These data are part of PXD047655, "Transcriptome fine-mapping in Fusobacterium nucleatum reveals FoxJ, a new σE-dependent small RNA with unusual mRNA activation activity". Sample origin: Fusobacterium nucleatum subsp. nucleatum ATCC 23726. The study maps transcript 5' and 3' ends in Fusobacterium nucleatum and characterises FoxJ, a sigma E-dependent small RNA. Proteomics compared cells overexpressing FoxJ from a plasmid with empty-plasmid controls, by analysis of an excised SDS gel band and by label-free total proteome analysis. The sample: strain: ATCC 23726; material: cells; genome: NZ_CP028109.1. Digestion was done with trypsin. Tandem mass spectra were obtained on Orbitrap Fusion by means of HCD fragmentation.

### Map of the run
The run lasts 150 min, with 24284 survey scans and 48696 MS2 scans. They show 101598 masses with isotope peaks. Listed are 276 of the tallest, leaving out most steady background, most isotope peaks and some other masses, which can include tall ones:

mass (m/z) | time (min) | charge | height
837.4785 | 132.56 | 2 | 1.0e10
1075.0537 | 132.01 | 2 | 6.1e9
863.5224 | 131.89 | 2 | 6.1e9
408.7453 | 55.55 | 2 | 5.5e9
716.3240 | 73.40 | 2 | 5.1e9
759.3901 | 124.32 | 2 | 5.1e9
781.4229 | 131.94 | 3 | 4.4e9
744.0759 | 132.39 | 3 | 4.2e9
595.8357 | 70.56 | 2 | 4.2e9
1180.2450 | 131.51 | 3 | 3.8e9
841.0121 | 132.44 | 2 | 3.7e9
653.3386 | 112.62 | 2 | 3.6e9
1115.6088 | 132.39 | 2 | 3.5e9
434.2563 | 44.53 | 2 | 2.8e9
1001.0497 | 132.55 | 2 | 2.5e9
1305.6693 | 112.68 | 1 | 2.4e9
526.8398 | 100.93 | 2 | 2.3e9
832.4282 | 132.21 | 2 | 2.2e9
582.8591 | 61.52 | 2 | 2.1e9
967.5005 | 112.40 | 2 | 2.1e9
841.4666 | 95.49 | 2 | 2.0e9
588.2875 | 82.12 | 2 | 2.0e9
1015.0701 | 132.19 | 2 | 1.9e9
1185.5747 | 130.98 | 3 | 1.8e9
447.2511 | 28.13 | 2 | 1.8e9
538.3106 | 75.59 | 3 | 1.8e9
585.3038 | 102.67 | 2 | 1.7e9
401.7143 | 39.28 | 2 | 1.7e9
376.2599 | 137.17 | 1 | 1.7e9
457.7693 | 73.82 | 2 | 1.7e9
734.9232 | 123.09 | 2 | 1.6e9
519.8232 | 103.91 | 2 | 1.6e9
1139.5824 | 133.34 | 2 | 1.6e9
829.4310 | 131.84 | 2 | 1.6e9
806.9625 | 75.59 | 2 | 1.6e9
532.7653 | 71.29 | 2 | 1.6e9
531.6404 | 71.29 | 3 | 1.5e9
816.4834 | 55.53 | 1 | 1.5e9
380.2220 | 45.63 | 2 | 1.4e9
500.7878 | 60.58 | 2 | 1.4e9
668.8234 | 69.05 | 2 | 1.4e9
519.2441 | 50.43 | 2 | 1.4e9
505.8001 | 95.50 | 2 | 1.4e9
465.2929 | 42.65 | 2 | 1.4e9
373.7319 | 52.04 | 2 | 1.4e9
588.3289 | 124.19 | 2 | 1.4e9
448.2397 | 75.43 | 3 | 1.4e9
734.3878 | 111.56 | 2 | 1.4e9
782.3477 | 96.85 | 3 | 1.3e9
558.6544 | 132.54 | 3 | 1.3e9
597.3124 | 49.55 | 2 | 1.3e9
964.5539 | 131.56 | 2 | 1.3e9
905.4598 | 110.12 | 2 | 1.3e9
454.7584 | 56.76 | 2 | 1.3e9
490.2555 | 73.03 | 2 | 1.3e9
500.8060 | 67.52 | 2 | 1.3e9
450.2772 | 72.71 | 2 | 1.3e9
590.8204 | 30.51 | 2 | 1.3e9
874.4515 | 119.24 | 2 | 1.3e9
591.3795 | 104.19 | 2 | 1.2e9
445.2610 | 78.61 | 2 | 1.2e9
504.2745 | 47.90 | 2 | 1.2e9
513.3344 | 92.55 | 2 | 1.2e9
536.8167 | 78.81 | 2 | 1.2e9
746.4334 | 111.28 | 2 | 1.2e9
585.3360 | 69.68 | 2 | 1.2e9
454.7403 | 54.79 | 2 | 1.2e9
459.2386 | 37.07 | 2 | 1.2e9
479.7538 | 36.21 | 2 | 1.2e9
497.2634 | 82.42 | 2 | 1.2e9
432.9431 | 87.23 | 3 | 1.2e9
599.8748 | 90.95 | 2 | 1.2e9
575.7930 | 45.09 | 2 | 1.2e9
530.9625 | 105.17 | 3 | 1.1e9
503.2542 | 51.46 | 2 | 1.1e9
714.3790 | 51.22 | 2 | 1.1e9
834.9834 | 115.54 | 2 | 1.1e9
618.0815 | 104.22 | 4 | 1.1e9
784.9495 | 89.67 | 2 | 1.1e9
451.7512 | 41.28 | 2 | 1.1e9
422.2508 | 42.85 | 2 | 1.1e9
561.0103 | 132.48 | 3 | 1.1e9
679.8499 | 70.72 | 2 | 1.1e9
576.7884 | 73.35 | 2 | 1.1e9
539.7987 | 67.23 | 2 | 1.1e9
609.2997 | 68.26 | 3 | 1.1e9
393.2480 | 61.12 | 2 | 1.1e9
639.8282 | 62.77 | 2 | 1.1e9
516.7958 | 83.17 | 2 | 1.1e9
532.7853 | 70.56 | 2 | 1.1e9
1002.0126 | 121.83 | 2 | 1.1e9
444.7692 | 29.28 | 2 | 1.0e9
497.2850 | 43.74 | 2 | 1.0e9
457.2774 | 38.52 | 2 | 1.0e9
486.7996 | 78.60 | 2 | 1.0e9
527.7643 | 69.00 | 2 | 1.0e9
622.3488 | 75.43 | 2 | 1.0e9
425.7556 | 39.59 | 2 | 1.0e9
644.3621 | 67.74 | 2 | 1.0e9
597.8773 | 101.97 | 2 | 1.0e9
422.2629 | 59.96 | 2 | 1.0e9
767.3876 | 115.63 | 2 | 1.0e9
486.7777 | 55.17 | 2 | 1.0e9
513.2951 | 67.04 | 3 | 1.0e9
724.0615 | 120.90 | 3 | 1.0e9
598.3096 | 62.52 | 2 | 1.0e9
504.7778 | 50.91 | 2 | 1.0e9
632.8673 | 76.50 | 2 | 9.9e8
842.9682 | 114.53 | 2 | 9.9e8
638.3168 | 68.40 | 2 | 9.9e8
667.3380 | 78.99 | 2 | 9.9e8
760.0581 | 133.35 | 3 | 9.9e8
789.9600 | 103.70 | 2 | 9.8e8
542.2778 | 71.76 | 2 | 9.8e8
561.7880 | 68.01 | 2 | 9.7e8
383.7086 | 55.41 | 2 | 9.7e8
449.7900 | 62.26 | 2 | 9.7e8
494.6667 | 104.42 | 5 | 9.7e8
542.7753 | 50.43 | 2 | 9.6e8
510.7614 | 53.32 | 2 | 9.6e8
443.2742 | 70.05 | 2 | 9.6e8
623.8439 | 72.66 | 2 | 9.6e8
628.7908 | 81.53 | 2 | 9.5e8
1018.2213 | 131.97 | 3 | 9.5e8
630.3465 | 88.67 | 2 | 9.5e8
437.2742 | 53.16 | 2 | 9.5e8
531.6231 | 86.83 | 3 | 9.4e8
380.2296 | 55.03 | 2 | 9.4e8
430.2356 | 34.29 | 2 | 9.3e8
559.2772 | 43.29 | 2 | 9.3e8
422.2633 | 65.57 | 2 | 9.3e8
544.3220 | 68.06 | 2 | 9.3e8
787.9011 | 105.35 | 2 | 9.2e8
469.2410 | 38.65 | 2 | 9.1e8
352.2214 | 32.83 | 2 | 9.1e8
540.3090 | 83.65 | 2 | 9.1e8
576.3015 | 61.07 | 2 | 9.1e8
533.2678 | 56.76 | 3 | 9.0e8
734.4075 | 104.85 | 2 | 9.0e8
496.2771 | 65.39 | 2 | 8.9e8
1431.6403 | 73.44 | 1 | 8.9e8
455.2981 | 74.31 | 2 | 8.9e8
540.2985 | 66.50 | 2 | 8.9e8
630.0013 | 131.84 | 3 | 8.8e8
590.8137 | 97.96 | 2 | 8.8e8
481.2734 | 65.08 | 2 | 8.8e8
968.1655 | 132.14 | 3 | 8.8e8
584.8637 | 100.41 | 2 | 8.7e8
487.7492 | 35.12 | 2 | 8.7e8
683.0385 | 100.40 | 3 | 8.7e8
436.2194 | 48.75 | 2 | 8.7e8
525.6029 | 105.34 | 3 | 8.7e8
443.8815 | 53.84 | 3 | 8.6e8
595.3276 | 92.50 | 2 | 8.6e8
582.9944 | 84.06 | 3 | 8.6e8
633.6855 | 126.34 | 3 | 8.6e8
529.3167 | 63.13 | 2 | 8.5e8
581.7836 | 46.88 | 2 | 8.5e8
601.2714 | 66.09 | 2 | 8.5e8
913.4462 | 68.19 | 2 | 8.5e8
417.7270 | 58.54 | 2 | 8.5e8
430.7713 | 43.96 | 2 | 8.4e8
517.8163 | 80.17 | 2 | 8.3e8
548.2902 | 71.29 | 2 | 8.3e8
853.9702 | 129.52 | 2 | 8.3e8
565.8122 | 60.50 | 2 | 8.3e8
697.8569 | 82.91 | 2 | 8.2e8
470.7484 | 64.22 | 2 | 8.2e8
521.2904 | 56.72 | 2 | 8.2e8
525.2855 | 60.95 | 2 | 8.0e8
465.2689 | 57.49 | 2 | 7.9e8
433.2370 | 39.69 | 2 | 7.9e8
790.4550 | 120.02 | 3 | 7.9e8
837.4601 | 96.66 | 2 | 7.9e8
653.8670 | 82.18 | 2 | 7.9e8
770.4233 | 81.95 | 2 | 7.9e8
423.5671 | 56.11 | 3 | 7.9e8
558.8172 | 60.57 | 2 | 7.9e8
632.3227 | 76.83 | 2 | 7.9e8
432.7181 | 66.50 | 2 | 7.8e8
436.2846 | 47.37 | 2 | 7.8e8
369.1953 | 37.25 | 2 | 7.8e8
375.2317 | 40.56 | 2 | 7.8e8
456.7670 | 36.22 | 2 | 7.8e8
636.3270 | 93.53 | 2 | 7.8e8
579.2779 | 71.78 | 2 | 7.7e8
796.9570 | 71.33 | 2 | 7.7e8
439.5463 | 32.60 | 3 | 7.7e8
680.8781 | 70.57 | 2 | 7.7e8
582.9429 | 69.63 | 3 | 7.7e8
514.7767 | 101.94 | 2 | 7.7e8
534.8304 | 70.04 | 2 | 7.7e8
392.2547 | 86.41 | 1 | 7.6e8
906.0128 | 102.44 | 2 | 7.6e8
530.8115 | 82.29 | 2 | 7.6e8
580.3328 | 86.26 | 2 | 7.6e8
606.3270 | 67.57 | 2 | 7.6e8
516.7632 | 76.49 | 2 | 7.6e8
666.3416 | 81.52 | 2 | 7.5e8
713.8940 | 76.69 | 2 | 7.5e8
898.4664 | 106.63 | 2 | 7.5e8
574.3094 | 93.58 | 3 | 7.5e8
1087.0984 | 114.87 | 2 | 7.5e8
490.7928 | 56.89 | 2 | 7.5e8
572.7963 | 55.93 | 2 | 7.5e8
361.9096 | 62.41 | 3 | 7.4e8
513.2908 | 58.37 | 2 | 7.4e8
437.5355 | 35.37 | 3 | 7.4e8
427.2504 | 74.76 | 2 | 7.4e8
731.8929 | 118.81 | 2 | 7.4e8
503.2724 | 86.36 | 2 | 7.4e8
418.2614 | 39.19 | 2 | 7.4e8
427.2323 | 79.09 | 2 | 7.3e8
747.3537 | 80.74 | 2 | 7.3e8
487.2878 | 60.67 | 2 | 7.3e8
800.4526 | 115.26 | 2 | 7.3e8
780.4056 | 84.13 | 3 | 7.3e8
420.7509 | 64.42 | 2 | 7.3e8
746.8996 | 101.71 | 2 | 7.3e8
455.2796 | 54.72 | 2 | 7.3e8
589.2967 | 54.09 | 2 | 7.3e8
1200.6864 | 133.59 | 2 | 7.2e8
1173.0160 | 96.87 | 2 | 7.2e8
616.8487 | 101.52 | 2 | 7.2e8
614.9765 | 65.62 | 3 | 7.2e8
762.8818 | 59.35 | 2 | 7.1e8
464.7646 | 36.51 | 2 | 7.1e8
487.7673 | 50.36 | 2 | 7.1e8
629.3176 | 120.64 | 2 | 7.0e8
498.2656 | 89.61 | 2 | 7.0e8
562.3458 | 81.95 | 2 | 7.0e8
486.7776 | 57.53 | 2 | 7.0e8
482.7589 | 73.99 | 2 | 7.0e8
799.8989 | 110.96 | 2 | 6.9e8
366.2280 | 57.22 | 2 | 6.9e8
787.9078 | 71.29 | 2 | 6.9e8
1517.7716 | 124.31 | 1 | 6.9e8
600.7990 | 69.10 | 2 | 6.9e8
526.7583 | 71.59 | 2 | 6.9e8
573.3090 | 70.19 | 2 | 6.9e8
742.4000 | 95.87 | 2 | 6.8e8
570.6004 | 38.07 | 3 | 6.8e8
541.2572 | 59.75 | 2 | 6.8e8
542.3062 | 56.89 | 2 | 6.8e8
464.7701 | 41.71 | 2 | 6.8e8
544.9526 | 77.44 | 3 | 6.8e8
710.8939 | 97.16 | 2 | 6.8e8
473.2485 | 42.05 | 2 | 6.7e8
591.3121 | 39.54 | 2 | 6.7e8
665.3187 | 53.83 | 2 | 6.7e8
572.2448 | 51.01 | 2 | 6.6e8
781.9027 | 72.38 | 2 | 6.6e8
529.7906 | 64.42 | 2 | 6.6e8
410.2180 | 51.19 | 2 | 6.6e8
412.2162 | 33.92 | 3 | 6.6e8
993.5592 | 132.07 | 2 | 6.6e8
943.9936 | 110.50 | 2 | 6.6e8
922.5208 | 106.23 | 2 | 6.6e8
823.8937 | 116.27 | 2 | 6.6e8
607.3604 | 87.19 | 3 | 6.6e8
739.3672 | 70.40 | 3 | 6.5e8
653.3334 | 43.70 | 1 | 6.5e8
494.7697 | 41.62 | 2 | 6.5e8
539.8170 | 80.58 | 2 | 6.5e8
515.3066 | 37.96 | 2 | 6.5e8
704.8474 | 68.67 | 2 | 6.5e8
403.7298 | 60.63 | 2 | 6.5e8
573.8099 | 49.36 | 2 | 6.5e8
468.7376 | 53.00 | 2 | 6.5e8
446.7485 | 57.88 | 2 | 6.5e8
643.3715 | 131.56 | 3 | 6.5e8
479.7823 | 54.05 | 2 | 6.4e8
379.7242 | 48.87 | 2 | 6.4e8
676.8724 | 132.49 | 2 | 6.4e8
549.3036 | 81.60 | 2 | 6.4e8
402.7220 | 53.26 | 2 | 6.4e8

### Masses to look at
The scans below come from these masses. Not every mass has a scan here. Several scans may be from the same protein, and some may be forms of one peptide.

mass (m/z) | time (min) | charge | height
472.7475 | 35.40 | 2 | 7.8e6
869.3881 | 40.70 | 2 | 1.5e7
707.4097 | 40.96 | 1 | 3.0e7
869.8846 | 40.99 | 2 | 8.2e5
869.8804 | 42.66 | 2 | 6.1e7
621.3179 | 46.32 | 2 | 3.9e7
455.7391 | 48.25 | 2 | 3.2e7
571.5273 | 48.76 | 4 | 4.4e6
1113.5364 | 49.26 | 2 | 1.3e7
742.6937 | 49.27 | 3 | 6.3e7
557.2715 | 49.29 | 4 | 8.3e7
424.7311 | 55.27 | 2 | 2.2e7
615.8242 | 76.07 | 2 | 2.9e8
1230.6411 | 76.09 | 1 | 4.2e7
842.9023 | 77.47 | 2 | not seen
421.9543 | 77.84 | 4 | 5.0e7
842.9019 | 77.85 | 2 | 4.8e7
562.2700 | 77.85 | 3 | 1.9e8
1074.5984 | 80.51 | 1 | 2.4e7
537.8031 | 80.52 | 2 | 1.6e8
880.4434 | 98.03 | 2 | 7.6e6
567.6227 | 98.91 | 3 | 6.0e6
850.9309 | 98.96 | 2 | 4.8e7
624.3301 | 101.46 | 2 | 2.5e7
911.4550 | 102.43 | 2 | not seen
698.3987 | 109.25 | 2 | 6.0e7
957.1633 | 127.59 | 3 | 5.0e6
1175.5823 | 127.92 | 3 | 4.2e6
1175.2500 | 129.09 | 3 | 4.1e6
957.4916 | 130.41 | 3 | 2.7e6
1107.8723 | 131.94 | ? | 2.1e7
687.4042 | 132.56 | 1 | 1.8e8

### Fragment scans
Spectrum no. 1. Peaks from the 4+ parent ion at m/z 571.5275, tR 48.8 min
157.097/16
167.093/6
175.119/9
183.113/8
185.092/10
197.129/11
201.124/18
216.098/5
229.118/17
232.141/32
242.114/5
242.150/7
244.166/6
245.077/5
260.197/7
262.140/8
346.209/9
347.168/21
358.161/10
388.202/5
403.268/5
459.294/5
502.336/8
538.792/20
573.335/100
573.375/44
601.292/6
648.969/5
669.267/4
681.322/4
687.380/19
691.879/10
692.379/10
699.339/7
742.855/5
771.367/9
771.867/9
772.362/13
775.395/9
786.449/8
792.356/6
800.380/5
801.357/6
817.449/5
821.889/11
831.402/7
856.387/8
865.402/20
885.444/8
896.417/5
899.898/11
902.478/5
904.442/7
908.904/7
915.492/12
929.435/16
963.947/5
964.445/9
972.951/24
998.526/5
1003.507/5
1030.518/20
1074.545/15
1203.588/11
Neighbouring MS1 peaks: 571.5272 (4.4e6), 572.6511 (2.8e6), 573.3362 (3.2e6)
Matches:
#1 AAVPSGASTGSH(+57.02)EAVELRDEDK | very likely, 90%
Source protein: Enolase (eno, Q8RI55)
Matched peaks: 216.098: SGA internal, 242.114: PSG internal, 242.150: b3, 262.140: y2, 388.202: y6^2, 648.969: y18^3, 681.322: y19^3, 699.339: y11^2, 742.855: y12^2, 771.367: y13^2, 771.867: y13^2 M+1, 772.362: y13^2 M+2, 775.395: y6, 821.889: y14^2, 865.402: y15^2, 904.442: y7, 929.435: y17^2, 963.947: y18-H2O^2, 964.445: y18-NH3^2, 972.951: y18^2, 1003.507: y8, 1074.545: y9, 1203.588: y10

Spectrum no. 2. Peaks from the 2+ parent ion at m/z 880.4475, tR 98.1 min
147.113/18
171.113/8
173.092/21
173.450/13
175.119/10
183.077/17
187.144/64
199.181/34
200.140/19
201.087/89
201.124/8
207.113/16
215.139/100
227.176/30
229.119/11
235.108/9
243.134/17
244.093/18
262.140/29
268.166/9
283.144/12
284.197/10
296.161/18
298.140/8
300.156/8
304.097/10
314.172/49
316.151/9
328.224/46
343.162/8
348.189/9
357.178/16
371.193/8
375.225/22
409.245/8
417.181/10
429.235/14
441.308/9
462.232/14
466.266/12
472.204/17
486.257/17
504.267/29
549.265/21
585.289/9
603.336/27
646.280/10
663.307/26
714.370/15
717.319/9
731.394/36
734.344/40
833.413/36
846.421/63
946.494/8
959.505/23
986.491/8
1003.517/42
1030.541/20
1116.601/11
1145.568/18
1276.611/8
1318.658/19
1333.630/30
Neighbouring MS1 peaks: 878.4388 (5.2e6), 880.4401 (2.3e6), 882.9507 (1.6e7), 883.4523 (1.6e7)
Matches:
#1 EALLGMDALN(+0.98)QVEIDK | near certain, 99%
Source protein: Enolase (eno, Q8RI55)
Matched peaks: 147.113: y1, 171.113: LG internal, 173.092: a2, 183.077: b2-H2O, 199.181: LL-CO internal, 201.087: b2, 201.124: LN(+0.98)-CO internal, 215.139: EI-CO internal, 227.176: LL internal, 229.119: LN(+0.98) internal, 243.134: EI internal, 244.093: N(+0.98)Q internal, 262.140: y2, 284.197: LLG internal, 296.161: b3-H2O, 300.156: DAL internal, 304.097: GMD internal, 314.172: b3, 343.162: N(+0.98)QV internal, 357.178: LN(+0.98)Q internal, 375.225: y3, 409.245: b4-H2O, 417.181: LGMD internal, 466.266: b5-H2O, 472.204: N(+0.98)QVE internal, 486.257: y4-H2O, 504.267: y4, 603.336: y5, 714.370: y6-NH3, 731.394: y6, 846.421: y7, 959.505: y8, 1030.541: y9, 1145.568: y10, 1276.611: y11, 1333.630: y12

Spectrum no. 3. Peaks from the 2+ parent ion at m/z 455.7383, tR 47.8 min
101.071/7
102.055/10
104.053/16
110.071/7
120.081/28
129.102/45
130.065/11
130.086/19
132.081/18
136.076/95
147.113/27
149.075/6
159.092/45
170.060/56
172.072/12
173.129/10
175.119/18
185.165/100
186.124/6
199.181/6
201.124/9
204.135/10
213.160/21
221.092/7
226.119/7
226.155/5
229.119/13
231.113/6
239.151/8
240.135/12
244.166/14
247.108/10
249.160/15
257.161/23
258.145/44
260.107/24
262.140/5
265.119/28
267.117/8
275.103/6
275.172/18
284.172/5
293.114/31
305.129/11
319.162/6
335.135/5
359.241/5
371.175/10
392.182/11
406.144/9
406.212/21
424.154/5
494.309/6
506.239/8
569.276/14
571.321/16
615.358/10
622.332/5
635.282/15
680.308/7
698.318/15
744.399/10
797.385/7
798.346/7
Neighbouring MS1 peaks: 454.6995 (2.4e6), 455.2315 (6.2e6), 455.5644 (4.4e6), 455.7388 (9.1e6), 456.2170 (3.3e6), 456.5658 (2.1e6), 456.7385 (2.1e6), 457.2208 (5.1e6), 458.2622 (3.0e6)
Matches:
#1 LVEYMQK | near certain, 99%
Source protein: Ribonuclease R (rnr, D5RAL6)
Matched peaks: 101.071: imm Q, 102.055: imm E, 104.053: imm M, 129.102: y1-H2O, 130.086: y1-NH3, 136.076: imm Y, 147.113: y1, 185.165: a2, 213.160: b2, 257.161: y2-H2O, 258.145: y2-NH3, 275.172: y2, 392.182: VEY internal, 406.144: EYM-H2O internal, 406.212: y3, 424.154: EYM internal, 569.276: y4, 680.308: y5-H2O, 698.318: y5, 797.385: y6

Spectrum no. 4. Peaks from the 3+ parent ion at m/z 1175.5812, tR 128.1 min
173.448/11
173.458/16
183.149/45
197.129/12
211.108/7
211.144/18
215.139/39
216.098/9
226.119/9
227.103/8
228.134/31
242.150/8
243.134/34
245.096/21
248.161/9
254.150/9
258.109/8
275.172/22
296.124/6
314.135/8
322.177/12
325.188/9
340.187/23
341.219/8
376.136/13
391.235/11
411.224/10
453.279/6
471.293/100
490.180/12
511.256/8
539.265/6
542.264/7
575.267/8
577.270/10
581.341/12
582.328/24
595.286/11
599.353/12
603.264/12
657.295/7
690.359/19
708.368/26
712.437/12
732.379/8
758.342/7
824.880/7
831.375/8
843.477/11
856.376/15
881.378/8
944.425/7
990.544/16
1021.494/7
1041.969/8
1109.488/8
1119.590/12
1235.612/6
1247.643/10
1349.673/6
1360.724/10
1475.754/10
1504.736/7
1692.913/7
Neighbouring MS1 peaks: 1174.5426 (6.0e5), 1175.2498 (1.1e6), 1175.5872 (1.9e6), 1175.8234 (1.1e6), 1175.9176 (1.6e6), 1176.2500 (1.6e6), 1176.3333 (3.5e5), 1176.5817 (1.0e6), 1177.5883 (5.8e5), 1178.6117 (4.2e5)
Matches:
#1 ELPLPM(+15.99)M(+15.99)NILNGGAHADSAVDVQEFMIQPVGAK | very likely, 90%
Source protein: a variant or close relative of Enolase (eno, Q8RI55)
Matched peaks: 215.139: a2, 228.134: VGA internal, 243.134: b2, 254.150: PVG internal, 275.172: y3, 322.177: b3-H2O, 325.188: QPV internal, 340.187: b3, 341.219: NIL internal, 471.293: y5, 582.328: y6-NH3, 599.353: y6, 712.437: y7, 843.477: y8, 990.544: y9, 1119.590: y10, 1247.643: y11

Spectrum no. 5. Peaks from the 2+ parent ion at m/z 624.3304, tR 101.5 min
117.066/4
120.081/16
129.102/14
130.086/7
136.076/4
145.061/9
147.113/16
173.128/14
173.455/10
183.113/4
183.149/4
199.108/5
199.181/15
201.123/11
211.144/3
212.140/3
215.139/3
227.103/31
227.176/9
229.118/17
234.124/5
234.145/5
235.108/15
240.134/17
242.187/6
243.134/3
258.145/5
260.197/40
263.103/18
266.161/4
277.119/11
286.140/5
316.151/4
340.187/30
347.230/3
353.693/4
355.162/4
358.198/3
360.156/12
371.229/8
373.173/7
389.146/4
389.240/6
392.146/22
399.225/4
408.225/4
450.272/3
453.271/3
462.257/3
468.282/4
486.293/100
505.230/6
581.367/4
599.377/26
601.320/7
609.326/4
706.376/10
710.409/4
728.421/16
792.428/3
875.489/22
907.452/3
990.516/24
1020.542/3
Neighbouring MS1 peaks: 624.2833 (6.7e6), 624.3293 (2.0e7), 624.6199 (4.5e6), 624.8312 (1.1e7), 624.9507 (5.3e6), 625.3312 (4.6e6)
Matches:
#1 GSIDFELPELK | near certain, 99%
Source protein: Ribonuclease R (rnr, D5RAL6)
Matched peaks: 117.066: a2, 120.081: imm F, 129.102: y1-H2O, 130.086: y1-NH3, 145.061: b2, 147.113: y1, 173.128: SI-CO internal, 183.113: SI-H2O internal, 183.149: LP-CO internal, 199.108: PE-CO internal, 201.123: SI internal, 211.144: LP internal, 215.139: EL-CO internal, 227.103: PE internal, 229.118: ID internal, 235.108: DF-CO internal, 240.134: b3-H2O, 242.187: y2-H2O, 243.134: EL internal, 258.145: b3, 260.197: y2, 263.103: DF internal, 277.119: FE internal, 316.151: SID internal, 340.187: ELP internal, 355.162: b4-H2O, 371.229: y3-H2O, 373.173: b4, 389.240: y3, 392.146: DFE internal, 453.271: LPEL internal, 468.282: y4-H2O, 486.293: y4, 505.230: IDFE internal, 581.367: y5-H2O, 599.377: y5, 710.409: y6-H2O, 728.421: y6, 875.489: y7, 990.516: y8
Further peaks fit a co-eluting peptide: NFEDHYIDMPFDLSK, charge 3, m/z 624.28; its peaks: 234.145: y2, 347.230: y3, 462.257: y4, 609.326: y5, 706.376: y6

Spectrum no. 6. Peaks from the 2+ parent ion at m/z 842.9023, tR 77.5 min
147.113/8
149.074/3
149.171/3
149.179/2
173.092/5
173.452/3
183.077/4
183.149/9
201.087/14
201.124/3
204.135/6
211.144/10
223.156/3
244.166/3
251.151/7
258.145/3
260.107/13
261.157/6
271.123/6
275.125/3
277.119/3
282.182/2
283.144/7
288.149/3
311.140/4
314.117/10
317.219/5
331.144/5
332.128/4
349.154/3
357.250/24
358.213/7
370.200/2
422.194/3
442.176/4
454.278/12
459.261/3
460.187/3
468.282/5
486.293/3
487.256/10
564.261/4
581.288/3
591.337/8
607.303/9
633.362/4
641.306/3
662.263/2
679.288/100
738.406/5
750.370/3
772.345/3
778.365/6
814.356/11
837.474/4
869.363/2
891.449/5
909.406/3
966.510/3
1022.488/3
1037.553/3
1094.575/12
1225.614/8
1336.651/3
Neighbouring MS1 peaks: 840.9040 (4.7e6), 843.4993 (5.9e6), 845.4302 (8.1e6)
Matches:
#1 EAMQMGAEVFHHLGK | near certain, 99%
Source protein: Enolase (eno, Q8RI55)
Matched peaks: 147.113: y1, 173.092: a2, 183.077: b2-H2O, 201.087: b2, 204.135: y2, 260.107: MGA internal, 314.117: b3-H2O, 317.219: y3, 331.144: AMQ internal, 332.128: b3, 422.194: FHH internal, 442.176: b4-H2O, 454.278: y4, 460.187: b4, 591.337: y5, 738.406: y6, 837.474: y7, 966.510: y8, 1037.553: y9, 1094.575: y10, 1225.614: y11, 1336.651: y12-NH3

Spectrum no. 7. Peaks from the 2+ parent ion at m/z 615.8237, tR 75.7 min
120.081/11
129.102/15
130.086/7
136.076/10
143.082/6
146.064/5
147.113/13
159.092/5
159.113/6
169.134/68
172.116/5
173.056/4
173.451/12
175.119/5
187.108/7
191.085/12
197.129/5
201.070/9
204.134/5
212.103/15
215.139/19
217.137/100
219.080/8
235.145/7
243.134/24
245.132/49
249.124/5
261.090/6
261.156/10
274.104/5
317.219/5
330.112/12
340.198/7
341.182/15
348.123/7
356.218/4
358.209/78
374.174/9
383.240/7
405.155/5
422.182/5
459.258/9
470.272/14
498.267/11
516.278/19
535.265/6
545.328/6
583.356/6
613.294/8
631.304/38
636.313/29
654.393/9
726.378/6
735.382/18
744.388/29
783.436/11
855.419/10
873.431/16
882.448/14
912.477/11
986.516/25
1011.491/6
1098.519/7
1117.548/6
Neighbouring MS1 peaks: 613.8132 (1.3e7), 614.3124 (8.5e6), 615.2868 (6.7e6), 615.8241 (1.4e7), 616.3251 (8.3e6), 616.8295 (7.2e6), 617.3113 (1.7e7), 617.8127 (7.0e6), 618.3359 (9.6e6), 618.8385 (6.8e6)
Matches:
#1 IMLELDGTPNK | near certain, 99%
Source protein: a variant or close relative of Enolase (eno, Q8RI55)
Matched peaks: 129.102: y1-H2O, 130.086: y1-NH3, 147.113: y1, 173.056: DG internal, 212.103: PN internal, 215.139: LE-CO internal, 217.137: a2, 243.134: LE internal, 245.132: b2, 261.156: y2, 274.104: DGT internal, 340.198: y3-H2O, 341.182: y3-NH3, 356.218: LEL internal, 374.174: MLE internal, 459.258: y4, 498.267: y5-H2O, 516.278: y5, 613.294: y6-H2O, 631.304: y6, 726.378: y7-H2O, 744.388: y7, 873.431: b8, 986.516: y9, 1117.548: y10

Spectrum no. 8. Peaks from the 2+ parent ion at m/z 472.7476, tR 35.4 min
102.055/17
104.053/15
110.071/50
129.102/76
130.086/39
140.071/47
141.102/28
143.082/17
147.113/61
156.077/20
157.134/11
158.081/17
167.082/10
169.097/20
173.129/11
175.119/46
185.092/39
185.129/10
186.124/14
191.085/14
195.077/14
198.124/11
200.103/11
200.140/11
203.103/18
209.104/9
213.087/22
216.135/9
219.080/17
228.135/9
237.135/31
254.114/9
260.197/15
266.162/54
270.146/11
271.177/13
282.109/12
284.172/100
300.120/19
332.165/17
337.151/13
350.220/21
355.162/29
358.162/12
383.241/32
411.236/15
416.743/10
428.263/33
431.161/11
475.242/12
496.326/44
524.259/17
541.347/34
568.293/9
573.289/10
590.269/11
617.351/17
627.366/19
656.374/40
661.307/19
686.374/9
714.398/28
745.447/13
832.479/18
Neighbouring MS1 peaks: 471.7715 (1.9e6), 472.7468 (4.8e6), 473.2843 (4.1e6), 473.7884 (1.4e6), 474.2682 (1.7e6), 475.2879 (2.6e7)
Matches:
#1 ETSMLVHK | near certain, 99%
Source protein: Ribonuclease R (rnr, D5RAL6)
Matched peaks: 102.055: a1, 104.053: imm M, 110.071: imm H, 129.102: y1-H2O, 130.086: y1-NH3, 147.113: y1, 203.103: a2, 213.087: b2-H2O, 266.162: y2-H2O, 284.172: y2, 300.120: b3-H2O, 332.165: SML internal, 350.220: LVH internal, 383.241: y3, 431.161: b4-H2O, 496.326: y4, 627.366: y5, 714.398: y6

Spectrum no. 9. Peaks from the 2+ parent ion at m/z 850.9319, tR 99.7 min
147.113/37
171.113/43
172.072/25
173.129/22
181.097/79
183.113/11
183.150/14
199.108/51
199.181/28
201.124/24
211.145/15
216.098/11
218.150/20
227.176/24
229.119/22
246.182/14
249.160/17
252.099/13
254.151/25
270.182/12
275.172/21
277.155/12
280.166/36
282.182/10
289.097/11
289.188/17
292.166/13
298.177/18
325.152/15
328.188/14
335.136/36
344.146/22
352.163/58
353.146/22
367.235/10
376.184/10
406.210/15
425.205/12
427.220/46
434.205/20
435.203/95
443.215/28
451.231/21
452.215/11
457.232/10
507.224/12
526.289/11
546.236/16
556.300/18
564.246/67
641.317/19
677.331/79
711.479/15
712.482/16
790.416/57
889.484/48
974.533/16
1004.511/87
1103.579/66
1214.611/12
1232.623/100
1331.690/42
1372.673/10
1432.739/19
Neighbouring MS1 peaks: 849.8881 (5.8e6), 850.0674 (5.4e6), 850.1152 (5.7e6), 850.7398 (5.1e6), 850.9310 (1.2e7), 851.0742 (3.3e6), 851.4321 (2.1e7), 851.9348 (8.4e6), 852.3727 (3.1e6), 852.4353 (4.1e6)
Matches:
#1 GNPTVEVDVILEC(+57.02)GAK | near certain, 99%
Source protein: Enolase (eno, Q8RI55)
Matched peaks: 147.113: y1, 171.113: PT-CO internal, 172.072: b2, 181.097: PT-H2O internal, 199.108: PT internal, 199.181: IL-CO internal, 201.124: y2-NH3, 218.150: y2, 227.176: IL internal, 229.119: VE internal, 252.099: b3-NH3, 275.172: y3, 280.166: PTV-H2O internal, 289.097: C(+57.02)GA internal, 298.177: PTV internal, 328.188: VEV internal, 344.146: EVD internal, 352.163: b4-H2O, 353.146: b4-NH3, 427.220: PTVE internal, 435.203: y4, 443.215: VEVD internal, 451.231: b5-H2O, 452.215: b5-NH3, 526.289: PTVEV internal, 546.236: y5-H2O, 564.246: y5, 641.317: PTVEVD internal, 677.331: y6, 790.416: y7, 889.484: y8, 1004.511: y9, 1103.579: y10, 1214.611: y11-H2O, 1232.623: y11, 1331.690: y12, 1432.739: y13

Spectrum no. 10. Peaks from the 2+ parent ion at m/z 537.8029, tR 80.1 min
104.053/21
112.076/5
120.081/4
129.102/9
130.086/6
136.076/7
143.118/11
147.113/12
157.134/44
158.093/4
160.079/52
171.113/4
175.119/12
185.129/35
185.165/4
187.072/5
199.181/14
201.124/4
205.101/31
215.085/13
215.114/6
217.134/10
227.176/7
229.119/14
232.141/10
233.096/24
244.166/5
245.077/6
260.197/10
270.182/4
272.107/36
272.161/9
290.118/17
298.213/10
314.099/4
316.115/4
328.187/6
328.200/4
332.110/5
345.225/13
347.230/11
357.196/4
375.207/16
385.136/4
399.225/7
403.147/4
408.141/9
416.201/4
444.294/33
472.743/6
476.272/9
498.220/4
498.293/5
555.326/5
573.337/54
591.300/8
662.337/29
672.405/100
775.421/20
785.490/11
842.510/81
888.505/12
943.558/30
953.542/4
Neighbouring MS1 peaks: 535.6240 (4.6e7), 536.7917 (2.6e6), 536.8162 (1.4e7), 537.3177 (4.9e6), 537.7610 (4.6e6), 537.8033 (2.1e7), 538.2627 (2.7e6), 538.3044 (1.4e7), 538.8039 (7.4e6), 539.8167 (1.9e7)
Matches:
#1 MTGIVEVIGR | near certain, 99%
Source protein: Enolase (eno, Q8RI55)
Matched peaks: 104.053: imm M, 143.118: GI-CO internal, 158.093: y1-NH3, 171.113: GI internal, 175.119: y1, 201.124: VE-CO internal, 205.101: a2, 215.085: b2-H2O, 215.114: y2-NH3, 229.119: VE internal, 232.141: y2, 233.096: b2, 270.182: GIV internal, 272.107: b3-H2O, 272.161: TGI internal, 290.118: b3, 328.187: VEV internal, 328.200: y3-NH3, 345.225: y3, 399.225: GIVE internal, 444.294: y4, 555.326: y5-H2O, 573.337: y5, 672.405: y6, 785.490: y7, 842.510: y8, 943.558: y9

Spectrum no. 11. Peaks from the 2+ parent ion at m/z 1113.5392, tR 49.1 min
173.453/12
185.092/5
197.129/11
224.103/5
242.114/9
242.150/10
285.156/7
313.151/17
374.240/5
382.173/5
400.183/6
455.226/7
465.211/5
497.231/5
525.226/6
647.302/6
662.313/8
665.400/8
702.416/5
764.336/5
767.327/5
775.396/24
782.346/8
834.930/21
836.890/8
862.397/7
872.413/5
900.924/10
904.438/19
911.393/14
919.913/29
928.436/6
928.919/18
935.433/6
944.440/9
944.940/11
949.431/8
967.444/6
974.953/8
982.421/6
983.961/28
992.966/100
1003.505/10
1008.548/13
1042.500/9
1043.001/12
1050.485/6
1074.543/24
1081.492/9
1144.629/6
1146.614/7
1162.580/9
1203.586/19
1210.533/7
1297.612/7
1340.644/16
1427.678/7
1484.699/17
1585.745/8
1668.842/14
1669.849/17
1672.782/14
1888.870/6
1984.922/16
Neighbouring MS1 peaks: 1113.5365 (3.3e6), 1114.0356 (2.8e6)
Relative to scan 1, this peptide measures about 57.02 Da lighter. The peaks in common include that scan's b3, y6, y7, y8, y9 and y10. Moved by the same mass, divided by the ion's charge: scan 1's y15^2 to 836.890, y17^2 to 900.924, y18^2 to 944.440.
Matches:
#1 AAVPSGASTGSHEAVELRDEDK | near certain, 99%
Source protein: Enolase (eno, Q8RI55)
Matched peaks: 185.092: PS internal, 197.129: VP internal, 224.103: PSG-H2O internal, 242.114: PSG internal, 242.150: b3, 313.151: PSGA internal, 400.183: PSGAS internal, 662.313: y5, 775.396: y6, 836.890: y15^2, 872.413: y16^2, 900.924: y17^2, 904.438: y7, 935.433: y18-H2O^2, 944.440: y18^2, 944.940: y18^2 M+1, 983.961: y19-H2O^2, 992.966: y19^2, 1003.505: y8, 1042.500: y20^2, 1043.001: y20^2 M+1, 1074.543: y9, 1203.586: y10, 1340.644: y11, 1427.678: y12, 1484.699: y13, 1585.745: y14, 1672.782: y15, 1984.922: y19

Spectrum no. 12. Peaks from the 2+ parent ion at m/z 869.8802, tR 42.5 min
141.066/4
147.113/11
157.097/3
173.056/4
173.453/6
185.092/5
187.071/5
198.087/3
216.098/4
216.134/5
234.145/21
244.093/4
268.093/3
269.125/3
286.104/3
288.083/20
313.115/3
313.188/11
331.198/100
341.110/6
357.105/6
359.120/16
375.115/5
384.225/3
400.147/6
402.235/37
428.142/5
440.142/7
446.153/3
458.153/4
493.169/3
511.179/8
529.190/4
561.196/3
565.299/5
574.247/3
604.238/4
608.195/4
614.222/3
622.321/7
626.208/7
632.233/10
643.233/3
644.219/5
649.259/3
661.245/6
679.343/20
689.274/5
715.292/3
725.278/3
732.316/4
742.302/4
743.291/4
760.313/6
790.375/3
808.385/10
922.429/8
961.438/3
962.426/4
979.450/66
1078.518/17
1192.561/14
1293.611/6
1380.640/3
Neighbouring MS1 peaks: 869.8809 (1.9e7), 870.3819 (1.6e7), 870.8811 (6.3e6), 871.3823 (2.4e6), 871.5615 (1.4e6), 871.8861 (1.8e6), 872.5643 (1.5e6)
Matches:
#1 AN(+0.98)GDSTNVGNEGGYAPSK | near certain, 98%
Source protein: Enolase (eno, Q8RI55)
Matched peaks: 147.113: y1, 157.097: VG internal, 173.056: N(+0.98)G internal, 185.092: PS internal, 187.071: b2, 216.098: a3, 216.134: y2-H2O, 234.145: y2, 244.093: b3, 288.083: N(+0.98)GD internal, 313.188: y3-H2O, 331.198: y3, 341.110: b4-H2O, 359.120: b4, 375.115: N(+0.98)GDS internal, 384.225: y4-H2O, 402.235: y4, 428.142: b5-H2O, 446.153: b5, 529.190: b6-H2O, 565.299: y5, 622.321: y6, 643.233: b7-H2O, 644.219: b7-NH3, 661.245: b7, 679.343: y7, 732.316: a8, 742.302: b8-H2O, 743.291: b8-NH3, 760.313: b8, 790.375: y8-H2O, 808.385: y8, 922.429: y9, 961.438: y10-H2O, 962.426: y10-NH3, 979.450: y10, 1078.518: y11, 1192.561: y12, 1293.611: y13, 1380.640: y14

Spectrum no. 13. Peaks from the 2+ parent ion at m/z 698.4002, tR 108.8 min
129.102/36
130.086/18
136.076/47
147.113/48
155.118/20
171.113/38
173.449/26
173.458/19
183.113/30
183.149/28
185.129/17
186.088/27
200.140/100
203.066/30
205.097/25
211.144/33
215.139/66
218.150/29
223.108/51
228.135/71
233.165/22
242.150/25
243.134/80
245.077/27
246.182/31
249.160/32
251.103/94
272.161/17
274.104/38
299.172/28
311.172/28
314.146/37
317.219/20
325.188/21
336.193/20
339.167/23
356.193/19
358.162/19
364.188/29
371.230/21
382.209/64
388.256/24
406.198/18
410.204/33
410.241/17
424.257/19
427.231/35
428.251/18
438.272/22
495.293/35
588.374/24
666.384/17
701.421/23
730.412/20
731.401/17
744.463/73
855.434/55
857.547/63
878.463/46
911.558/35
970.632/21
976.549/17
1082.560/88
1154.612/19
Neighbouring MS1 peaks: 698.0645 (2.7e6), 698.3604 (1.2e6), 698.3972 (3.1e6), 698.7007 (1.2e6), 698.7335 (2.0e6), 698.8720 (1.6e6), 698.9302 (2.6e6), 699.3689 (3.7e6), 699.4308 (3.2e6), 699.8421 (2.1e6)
Matches: unknown

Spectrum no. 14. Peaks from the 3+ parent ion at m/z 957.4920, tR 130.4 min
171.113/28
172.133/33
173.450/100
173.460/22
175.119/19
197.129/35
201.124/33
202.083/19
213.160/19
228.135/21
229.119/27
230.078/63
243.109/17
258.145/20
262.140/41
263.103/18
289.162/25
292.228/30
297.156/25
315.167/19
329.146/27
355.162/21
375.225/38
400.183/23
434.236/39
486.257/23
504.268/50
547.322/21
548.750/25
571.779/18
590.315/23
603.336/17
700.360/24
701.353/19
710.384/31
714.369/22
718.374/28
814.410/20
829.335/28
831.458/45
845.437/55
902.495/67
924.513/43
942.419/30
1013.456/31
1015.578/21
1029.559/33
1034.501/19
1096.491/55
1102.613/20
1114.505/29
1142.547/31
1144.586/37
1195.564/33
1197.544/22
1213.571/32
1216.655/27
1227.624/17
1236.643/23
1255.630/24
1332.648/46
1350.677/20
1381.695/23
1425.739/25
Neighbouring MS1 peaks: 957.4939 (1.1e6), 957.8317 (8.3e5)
Matches:
#1 AVNN(+0.98)VNTEIREALLGMDALNQVEIDK | toss-up, 45%
#2 AVN(+0.98)NVNTEIREALLGMDALNQVEIDK | long shot, 35%
#3 AVNNVN(+0.98)TEIREALLGMDALNQVEIDK | long shot, 5%
Source protein: Enolase (eno, Q8RI55)
Matched peaks, taking the likeliest candidate: 171.113: b2, 262.140: y2, 297.156: VNT-H2O internal, 315.167: VNT internal, 329.146: VNN(+0.98) internal, 375.225: y3, 400.183: b4, 486.257: y4-H2O, 504.268: y4, 603.336: y5, 714.369: y6-NH3, 845.437: y7, 1029.559: y9, 1144.586: y10, 1227.624: y22-NH3^2, 1332.648: y12, 1350.677: y24^2, 1425.739: b13

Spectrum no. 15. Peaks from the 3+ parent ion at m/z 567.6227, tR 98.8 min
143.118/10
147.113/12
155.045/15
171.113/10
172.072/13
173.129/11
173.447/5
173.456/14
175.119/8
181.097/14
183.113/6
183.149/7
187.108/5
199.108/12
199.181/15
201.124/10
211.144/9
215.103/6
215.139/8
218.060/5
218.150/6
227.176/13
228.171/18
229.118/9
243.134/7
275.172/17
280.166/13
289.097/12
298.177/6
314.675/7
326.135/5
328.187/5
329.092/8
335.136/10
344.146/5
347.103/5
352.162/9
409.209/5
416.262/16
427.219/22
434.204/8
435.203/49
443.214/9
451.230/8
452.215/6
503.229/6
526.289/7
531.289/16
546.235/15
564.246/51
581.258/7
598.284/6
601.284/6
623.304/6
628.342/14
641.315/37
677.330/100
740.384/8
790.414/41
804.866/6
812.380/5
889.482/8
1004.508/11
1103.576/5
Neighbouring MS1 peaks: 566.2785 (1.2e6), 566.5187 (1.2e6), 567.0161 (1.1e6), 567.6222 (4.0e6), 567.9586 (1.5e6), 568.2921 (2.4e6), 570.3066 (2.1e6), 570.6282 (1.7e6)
The same neutral mass as scan 9, in a different charge state. Shared peaks include scan 9's y3, y4, y5, y6, y7, y8, y9 and y10.
Matches:
#1 GNPTVEVDVILEC(+57.02)GAK | near certain, 99%
Source protein: Enolase (eno, Q8RI55)
Matched peaks: 147.113: y1, 155.045: b2-NH3, 171.113: PT-CO internal, 172.072: b2, 181.097: PT-H2O internal, 187.108: VD-CO internal, 199.108: PT internal, 199.181: IL-CO internal, 201.124: y2-NH3, 215.103: VD internal, 215.139: LE-CO internal, 218.060: C(+57.02)G internal, 218.150: y2, 227.176: IL internal, 229.118: VE internal, 243.134: LE internal, 275.172: y3, 280.166: PTV-H2O internal, 289.097: C(+57.02)GA internal, 298.177: PTV internal, 326.135: EVD-H2O internal, 328.187: VEV internal, 329.092: EC(+57.02)G-H2O internal, 344.146: EVD internal, 347.103: EC(+57.02)G internal, 352.162: b4-H2O, 427.219: PTVE internal, 435.203: y4, 443.214: VEVD internal, 451.230: b5-H2O, 452.215: b5-NH3, 526.289: PTVEV internal, 546.235: y5-H2O, 564.246: y5, 581.258: b6-NH3, 598.284: b6, 641.315: PTVEVD internal, 677.330: y6, 790.414: y7, 812.380: b8, 889.482: y8, 1004.508: y9, 1103.576: y10

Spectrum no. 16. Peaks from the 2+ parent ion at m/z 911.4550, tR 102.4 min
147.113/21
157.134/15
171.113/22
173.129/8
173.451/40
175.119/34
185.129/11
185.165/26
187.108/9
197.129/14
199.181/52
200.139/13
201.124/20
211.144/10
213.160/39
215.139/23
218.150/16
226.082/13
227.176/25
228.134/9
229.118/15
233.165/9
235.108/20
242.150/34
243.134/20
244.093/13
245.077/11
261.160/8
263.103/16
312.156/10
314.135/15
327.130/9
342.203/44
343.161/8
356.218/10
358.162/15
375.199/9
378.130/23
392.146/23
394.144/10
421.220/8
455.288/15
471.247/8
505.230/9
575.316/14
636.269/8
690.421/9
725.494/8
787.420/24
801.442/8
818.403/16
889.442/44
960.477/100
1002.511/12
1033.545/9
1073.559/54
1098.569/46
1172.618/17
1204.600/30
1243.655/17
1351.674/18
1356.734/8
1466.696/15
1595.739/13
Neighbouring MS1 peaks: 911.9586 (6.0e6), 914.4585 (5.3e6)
Matches:
#1 IIEDFMIAANETVAER | near certain, 99%
Source protein: Ribonuclease R (rnr, D5RAL6)
Matched peaks: 175.119: y1, 199.181: a2, 227.176: b2, 356.218: b3, 358.162: IED internal, 375.199: y3, 392.146: EDF internal, 394.144: DFM internal, 471.247: b4, 505.230: IEDF internal, 575.316: y5, 818.403: y7, 889.442: y8, 960.477: y9, 1073.559: y10, 1204.600: y11, 1351.674: y12, 1466.696: y13, 1595.739: y14

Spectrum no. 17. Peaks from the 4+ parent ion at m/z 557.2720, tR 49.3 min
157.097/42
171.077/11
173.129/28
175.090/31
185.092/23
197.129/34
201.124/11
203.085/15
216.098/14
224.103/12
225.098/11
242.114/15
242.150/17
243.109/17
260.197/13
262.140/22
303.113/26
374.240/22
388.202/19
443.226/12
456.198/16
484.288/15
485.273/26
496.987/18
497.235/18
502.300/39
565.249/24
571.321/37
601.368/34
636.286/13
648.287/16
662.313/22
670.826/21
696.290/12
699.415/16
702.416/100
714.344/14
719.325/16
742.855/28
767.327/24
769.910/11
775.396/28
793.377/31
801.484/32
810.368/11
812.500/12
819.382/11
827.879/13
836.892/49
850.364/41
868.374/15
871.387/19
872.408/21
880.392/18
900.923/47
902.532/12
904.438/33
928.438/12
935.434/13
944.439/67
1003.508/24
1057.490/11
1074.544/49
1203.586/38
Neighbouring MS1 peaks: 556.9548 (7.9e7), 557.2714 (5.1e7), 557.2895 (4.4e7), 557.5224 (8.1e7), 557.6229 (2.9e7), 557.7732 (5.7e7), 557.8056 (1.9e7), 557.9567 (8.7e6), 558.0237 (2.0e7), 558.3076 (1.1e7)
The same neutral mass as scan 11, in a different charge state and at about the same time. The peaks in common include that scan's y7, y8, y9, y10, y15^2, y16^2, y17^2 and y18^2.
Matches:
#1 AAVPSGASTGSHEAVELRDEDK | near certain, 99%
Source protein: Enolase (eno, Q8RI55)
Matched peaks: 216.098: SGA internal, 224.103: PSG-H2O internal, 242.114: PSG internal, 242.150: b3, 262.140: y2, 388.202: y6^2, 496.987: y19^4, 497.235: y19^4 M+1, 662.313: y5, 670.826: y11^2, 714.344: y12^2, 742.855: y13^2, 775.396: y6, 793.377: y14^2, 836.892: y15^2, 872.408: y16^2, 900.923: y17^2, 904.438: y7, 935.434: y18-H2O^2, 944.439: y18^2, 1003.508: y8, 1074.544: y9, 1203.586: y10
Further peaks fit a co-eluting peptide: MAGQHGNATVTVQNLK, charge 3, m/z 556.95; its peaks: 203.085: b2, 260.197: y2, 374.240: y3, 502.300: y4, 601.368: y5, 696.290: b7, 702.416: y6, 767.327: b8, 801.484: y7, 868.374: b9, 902.532: y8

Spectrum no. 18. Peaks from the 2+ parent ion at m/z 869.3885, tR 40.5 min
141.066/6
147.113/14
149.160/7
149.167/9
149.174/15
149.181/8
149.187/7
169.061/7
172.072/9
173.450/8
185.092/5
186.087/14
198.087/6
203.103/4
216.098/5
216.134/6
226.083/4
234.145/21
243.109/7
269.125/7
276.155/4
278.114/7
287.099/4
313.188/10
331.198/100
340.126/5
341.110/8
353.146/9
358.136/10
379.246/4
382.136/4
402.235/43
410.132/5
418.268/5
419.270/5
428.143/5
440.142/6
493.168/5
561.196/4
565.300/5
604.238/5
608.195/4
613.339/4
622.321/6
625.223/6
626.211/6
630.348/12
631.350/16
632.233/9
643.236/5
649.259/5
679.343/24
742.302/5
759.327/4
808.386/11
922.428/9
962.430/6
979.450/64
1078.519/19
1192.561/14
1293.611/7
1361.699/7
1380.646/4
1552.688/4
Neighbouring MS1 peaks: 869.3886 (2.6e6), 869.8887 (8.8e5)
Against scan 12, the neutral mass is about 0.98 Da lighter. The peaks in common include scan 12's y7, y8, y9, y10, y11, y12, y13 and y14. Shifted by that mass: that scan's b2 to 186.087, b3 to 243.109, b4 to 358.136, b8 to 759.327.
Matches:
#1 ANGDSTNVGNEGGYAPSK | near certain, 99%
Source protein: Enolase (eno, Q8RI55)
Matched peaks: 147.113: y1, 169.061: b2-NH3, 172.072: NG internal, 185.092: PS internal, 186.087: b2, 198.087: TN-H2O internal, 216.098: TN internal, 216.134: y2-H2O, 226.083: b3-NH3, 234.145: y2, 243.109: b3, 278.114: GGY internal, 287.099: NGD internal, 313.188: y3-H2O, 331.198: y3, 340.126: b4-H2O, 341.110: b4-NH3, 358.136: b4, 402.235: y4, 428.143: b5-NH3, 565.300: y5, 622.321: y6, 643.236: b7-NH3, 679.343: y7, 742.302: b8-NH3, 759.327: b8, 808.386: y8, 922.428: y9, 962.430: y10-NH3, 979.450: y10, 1078.519: y11, 1192.561: y12, 1293.611: y13, 1380.646: y14, 1552.688: y16

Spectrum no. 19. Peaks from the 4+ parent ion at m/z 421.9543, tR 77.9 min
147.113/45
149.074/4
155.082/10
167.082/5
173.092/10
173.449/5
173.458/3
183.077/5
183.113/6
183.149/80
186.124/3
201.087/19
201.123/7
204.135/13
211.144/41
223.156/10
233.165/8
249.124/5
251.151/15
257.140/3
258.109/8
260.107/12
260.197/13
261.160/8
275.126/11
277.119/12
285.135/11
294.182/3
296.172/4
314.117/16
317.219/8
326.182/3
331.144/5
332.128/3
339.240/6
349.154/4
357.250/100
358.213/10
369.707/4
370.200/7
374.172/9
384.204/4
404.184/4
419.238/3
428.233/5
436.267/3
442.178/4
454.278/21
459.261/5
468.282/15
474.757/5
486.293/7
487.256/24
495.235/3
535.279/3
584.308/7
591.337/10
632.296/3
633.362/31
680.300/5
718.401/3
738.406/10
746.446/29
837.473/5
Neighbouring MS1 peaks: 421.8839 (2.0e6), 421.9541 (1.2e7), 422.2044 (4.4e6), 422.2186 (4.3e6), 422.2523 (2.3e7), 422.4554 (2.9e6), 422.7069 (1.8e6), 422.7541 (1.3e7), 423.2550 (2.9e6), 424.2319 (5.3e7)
Same neutral mass as scan 6, in a different charge state and at about the same time. Recurring here: that scan's b3, y1, y2, y3, y4, y5, y6 and y7.
Matches:
#1 EAMQMGAEVFHHLGK | near certain, 99%
Source protein: Enolase (eno, Q8RI55)
Matched peaks: 147.113: y1, 173.092: a2, 183.077: b2-H2O, 186.124: y2-H2O, 201.087: b2, 204.135: y2, 258.109: GAE internal, 260.107: MGA internal, 296.172: y5^2, 314.117: b3-H2O, 317.219: y3, 331.144: AMQ internal, 332.128: b3, 369.707: y6^2, 384.204: VFH internal, 419.238: y7^2, 436.267: y4-H2O, 442.178: b4-H2O, 454.278: y4, 474.757: y8-H2O^2, 535.279: FHHL internal, 591.337: y5, 738.406: y6, 837.473: y7

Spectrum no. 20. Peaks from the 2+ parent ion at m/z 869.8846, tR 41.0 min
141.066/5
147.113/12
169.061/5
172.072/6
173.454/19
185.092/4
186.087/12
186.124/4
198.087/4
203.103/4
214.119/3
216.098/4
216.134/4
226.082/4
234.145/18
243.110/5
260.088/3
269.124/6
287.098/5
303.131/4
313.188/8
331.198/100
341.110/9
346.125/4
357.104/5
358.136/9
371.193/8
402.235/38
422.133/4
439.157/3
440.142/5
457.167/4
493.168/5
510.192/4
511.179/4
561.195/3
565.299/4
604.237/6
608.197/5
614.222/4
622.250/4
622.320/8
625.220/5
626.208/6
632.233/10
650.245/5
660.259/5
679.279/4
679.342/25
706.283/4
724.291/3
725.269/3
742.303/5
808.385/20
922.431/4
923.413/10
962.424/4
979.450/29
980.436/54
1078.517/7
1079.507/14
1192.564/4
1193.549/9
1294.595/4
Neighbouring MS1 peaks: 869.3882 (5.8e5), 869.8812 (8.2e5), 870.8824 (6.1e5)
Same precursor as scan 12, but 2 min earlier. A modification may sit on another residue here, which would move the fragments between the two sites. Recurring here: scan 12's y1, y2, y3, y4, y5, y6, y7 and y8.
Matches:
#1 ANGDSTNVGN(+0.98)EGGYAPSK | very likely, 95%
Source protein: Enolase (eno, Q8RI55)
Matched peaks: 147.113: y1, 169.061: b2-NH3, 172.072: NG internal, 185.092: PS internal, 186.087: b2, 186.124: NV-CO internal, 198.087: TN-H2O internal, 214.119: NV internal, 216.098: TN internal, 216.134: y2-H2O, 226.082: b3-NH3, 234.145: y2, 243.110: b3, 260.088: GDS internal, 287.098: NGD internal, 303.131: STN internal, 313.188: y3-H2O, 331.198: y3, 341.110: b4-NH3, 358.136: b4, 402.235: y4, 565.299: y5, 622.320: y6, 660.259: b7, 679.342: y7, 742.303: b8-NH3, 808.385: y8, 923.413: y9, 962.424: y10-H2O, 980.436: y10, 1079.507: y11, 1193.549: y12, 1294.595: y13

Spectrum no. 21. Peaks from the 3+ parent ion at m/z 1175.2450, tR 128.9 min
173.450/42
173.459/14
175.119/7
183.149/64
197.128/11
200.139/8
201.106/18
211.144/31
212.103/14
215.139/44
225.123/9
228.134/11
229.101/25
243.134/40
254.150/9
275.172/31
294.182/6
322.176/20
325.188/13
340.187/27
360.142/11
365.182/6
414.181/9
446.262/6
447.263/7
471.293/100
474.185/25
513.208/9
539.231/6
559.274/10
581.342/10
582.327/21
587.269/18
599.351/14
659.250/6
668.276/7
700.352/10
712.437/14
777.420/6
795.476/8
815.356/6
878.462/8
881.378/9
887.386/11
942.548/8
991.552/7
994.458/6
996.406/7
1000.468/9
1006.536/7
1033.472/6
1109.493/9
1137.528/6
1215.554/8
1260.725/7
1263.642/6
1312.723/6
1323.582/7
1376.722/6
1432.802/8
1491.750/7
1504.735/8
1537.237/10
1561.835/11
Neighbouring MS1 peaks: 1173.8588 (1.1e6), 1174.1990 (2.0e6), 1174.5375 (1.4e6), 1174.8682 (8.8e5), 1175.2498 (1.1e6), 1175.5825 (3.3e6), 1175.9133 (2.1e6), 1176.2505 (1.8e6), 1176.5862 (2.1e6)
Matches:
#1 ELPLPMMNILN(+0.98)GGAHADSAVDLQEFM(+15.99)IQPVGAK | likely, 65%
#2 ELPLPMMN(+0.98)ILNGGAHADSAVDLQEFM(+15.99)IQPVGAK | long shot, 20%
#3 none of these | long shot, 15%
Source protein: Enolase (eno, Q8RI55)
Matched peaks, taking the likeliest candidate: 200.139: y2-H2O, 215.139: a2, 225.123: b2-H2O, 228.134: VGA internal, 243.134: b2, 254.150: PVG internal, 275.172: y3, 322.176: b3-H2O, 325.188: QPV internal, 340.187: b3, 360.142: PMM internal, 471.293: y5, 474.185: PMMN internal, 582.327: y6-NH3, 587.269: PMMNI internal, 599.351: y6, 700.352: PMMNIL internal, 712.437: y7, 795.476: y8-CH4SO, 1006.536: y9, 1263.642: y11, 1312.723: y12-CH4SO, 1376.722: y12, 1491.750: y13

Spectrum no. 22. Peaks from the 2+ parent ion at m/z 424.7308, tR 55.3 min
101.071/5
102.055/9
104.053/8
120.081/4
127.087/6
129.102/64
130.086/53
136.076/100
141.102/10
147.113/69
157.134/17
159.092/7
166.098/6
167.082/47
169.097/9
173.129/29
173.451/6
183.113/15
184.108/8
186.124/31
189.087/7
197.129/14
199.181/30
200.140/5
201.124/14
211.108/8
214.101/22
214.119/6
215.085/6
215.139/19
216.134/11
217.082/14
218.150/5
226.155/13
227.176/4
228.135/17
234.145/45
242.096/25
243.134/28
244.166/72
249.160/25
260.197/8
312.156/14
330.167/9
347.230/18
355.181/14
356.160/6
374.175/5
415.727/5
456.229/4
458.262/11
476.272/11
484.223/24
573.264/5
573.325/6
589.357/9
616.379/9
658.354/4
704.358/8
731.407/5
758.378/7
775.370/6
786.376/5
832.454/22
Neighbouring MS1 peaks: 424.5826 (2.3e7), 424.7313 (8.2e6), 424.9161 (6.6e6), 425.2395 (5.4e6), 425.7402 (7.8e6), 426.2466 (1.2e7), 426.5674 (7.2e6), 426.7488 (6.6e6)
Matches:
#1 QMLELSK | near certain, 99%
Source protein: Ribonuclease R (rnr, D5RAL6)
Matched peaks: 101.071: a1, 102.055: imm E, 104.053: imm M, 129.102: y1-H2O, 130.086: y1-NH3, 147.113: y1, 216.134: y2-H2O, 234.145: y2, 242.096: b2-H2O, 312.156: ELS-H2O internal, 330.167: ELS internal, 347.230: y3, 355.181: b3-H2O, 374.175: MLE internal, 415.727: precursor-H2O^2, 458.262: y4-H2O, 476.272: y4, 484.223: b4-H2O, 589.357: y5

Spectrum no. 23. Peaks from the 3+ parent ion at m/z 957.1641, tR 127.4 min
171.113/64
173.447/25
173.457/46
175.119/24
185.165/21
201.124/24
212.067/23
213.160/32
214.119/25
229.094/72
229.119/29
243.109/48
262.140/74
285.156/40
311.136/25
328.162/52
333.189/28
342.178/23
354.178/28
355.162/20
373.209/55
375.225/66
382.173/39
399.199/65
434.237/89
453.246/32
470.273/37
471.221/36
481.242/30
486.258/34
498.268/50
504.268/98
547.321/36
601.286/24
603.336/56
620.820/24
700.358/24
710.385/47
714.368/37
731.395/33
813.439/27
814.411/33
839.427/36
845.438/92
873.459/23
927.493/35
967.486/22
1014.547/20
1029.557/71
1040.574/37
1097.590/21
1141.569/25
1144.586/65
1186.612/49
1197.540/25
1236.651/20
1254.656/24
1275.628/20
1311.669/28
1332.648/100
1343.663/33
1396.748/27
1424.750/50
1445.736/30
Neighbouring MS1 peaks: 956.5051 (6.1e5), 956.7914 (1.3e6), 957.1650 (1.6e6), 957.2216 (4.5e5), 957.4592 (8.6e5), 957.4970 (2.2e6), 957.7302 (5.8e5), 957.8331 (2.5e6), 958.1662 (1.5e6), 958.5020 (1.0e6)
Against scan 2, the neutral mass is about 1109.59 Da heavier. Shared peaks include scan 2's y2, y3, y4, y5 and y6.
Matches:
#1 AVNNVNTEIREALLGMDALNQVEIDK | near certain, 99%
Source protein: Enolase (eno, Q8RI55)
Matched peaks: 171.113: b2, 201.124: VE-CO internal, 214.119: VN internal, 229.094: NN internal, 229.119: VE internal, 243.109: NQ internal, 262.140: y2, 285.156: b3, 328.162: VNN internal, 342.178: NQV internal, 375.225: y3, 382.173: b4-NH3, 399.199: b4, 470.273: a5, 471.221: NQVE internal, 481.242: b5-NH3, 486.258: y4-H2O, 498.268: b5, 504.268: y4, 603.336: y5, 620.820: b11^2, 714.368: y6-NH3, 731.395: y6, 845.438: y7, 1014.547: y18^2, 1029.557: y9, 1144.586: y10, 1186.612: y21^2, 1275.628: y11, 1311.669: b12, 1332.648: y12, 1396.748: a13, 1424.750: b13, 1445.736: y13
Further peaks fit a co-eluting peptide: VGDTVEVLITGLSEEEDDQEYITASR, charge 3, m/z 956.79; its peaks: 175.119: y1, 333.189: y3, 434.237: y4, 547.321: y5, 601.286: b6, 700.358: b7, 710.385: y6, 813.439: b8, 839.427: y7, 967.486: y8, 1197.540: y10

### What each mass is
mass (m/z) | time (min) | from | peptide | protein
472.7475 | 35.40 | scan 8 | ETSMLVHK | rnr
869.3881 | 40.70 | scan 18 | ANGDSTNVGNEGGYAPSK | eno
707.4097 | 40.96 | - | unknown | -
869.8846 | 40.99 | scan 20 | ANGDSTNVGN(+0.98)EGGYAPSK | eno
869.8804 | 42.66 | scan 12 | AN(+0.98)GDSTNVGNEGGYAPSK | eno
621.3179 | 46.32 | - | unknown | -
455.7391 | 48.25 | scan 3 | LVEYMQK | rnr
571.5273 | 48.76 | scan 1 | AAVPSGASTGSH(+57.02)EAVELRDEDK | eno
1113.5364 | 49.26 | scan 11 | AAVPSGASTGSHEAVELRDEDK | eno
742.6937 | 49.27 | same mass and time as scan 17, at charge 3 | AAVPSGASTGSHEAVELRDEDK | eno
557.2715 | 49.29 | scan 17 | AAVPSGASTGSHEAVELRDEDK | eno
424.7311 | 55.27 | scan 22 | QMLELSK | rnr
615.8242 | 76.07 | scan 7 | IMLELDGTPNK | a variant or close relative of eno
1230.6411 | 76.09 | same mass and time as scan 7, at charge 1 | IMLELDGTPNK | a variant or close relative of eno
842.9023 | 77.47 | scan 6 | EAMQMGAEVFHHLGK | eno
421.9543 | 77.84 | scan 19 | EAMQMGAEVFHHLGK | eno
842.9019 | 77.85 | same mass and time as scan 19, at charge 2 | EAMQMGAEVFHHLGK | eno
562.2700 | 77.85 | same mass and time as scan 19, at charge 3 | EAMQMGAEVFHHLGK | eno
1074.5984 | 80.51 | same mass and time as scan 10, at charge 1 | MTGIVEVIGR | eno
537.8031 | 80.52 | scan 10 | MTGIVEVIGR | eno
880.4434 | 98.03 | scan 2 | EALLGMDALN(+0.98)QVEIDK | eno
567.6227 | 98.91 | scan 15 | GNPTVEVDVILEC(+57.02)GAK | eno
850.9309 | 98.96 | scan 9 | GNPTVEVDVILEC(+57.02)GAK | eno
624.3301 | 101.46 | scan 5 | GSIDFELPELK | rnr
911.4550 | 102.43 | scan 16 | IIEDFMIAANETVAER | rnr
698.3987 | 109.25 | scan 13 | unknown | -
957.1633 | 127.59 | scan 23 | AVNNVNTEIREALLGMDALNQVEIDK | eno
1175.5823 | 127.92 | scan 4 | ELPLPM(+15.99)M(+15.99)NILNGGAHADSAVDVQEFMIQPVGAK | a variant or close relative of eno
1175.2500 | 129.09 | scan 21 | ELPLPMMNILN(+0.98)GGAHADSAVDLQEFM(+15.99)IQPVGAK (uncertain) | eno
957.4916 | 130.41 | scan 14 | AVNN(+0.98)VNTEIREALLGMDALNQVEIDK (site uncertain) | eno
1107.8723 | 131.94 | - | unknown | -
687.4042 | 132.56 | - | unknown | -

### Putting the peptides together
- Scans 1, 2, 4, 6, 7, 9, 10, 11, 12, 14, 15, 17, 18, 19, 20, 21 and 23: 10 peptides of Enolase (eno, Q8RI55) or of its close relatives.
- Scans 3, 5, 8, 16 and 22: 5 peptides of Ribonuclease R (rnr, D5RAL6). These scans cover residues 393-399, 409-419, 443-458, 515-522 and 609-615 of its 700 residues.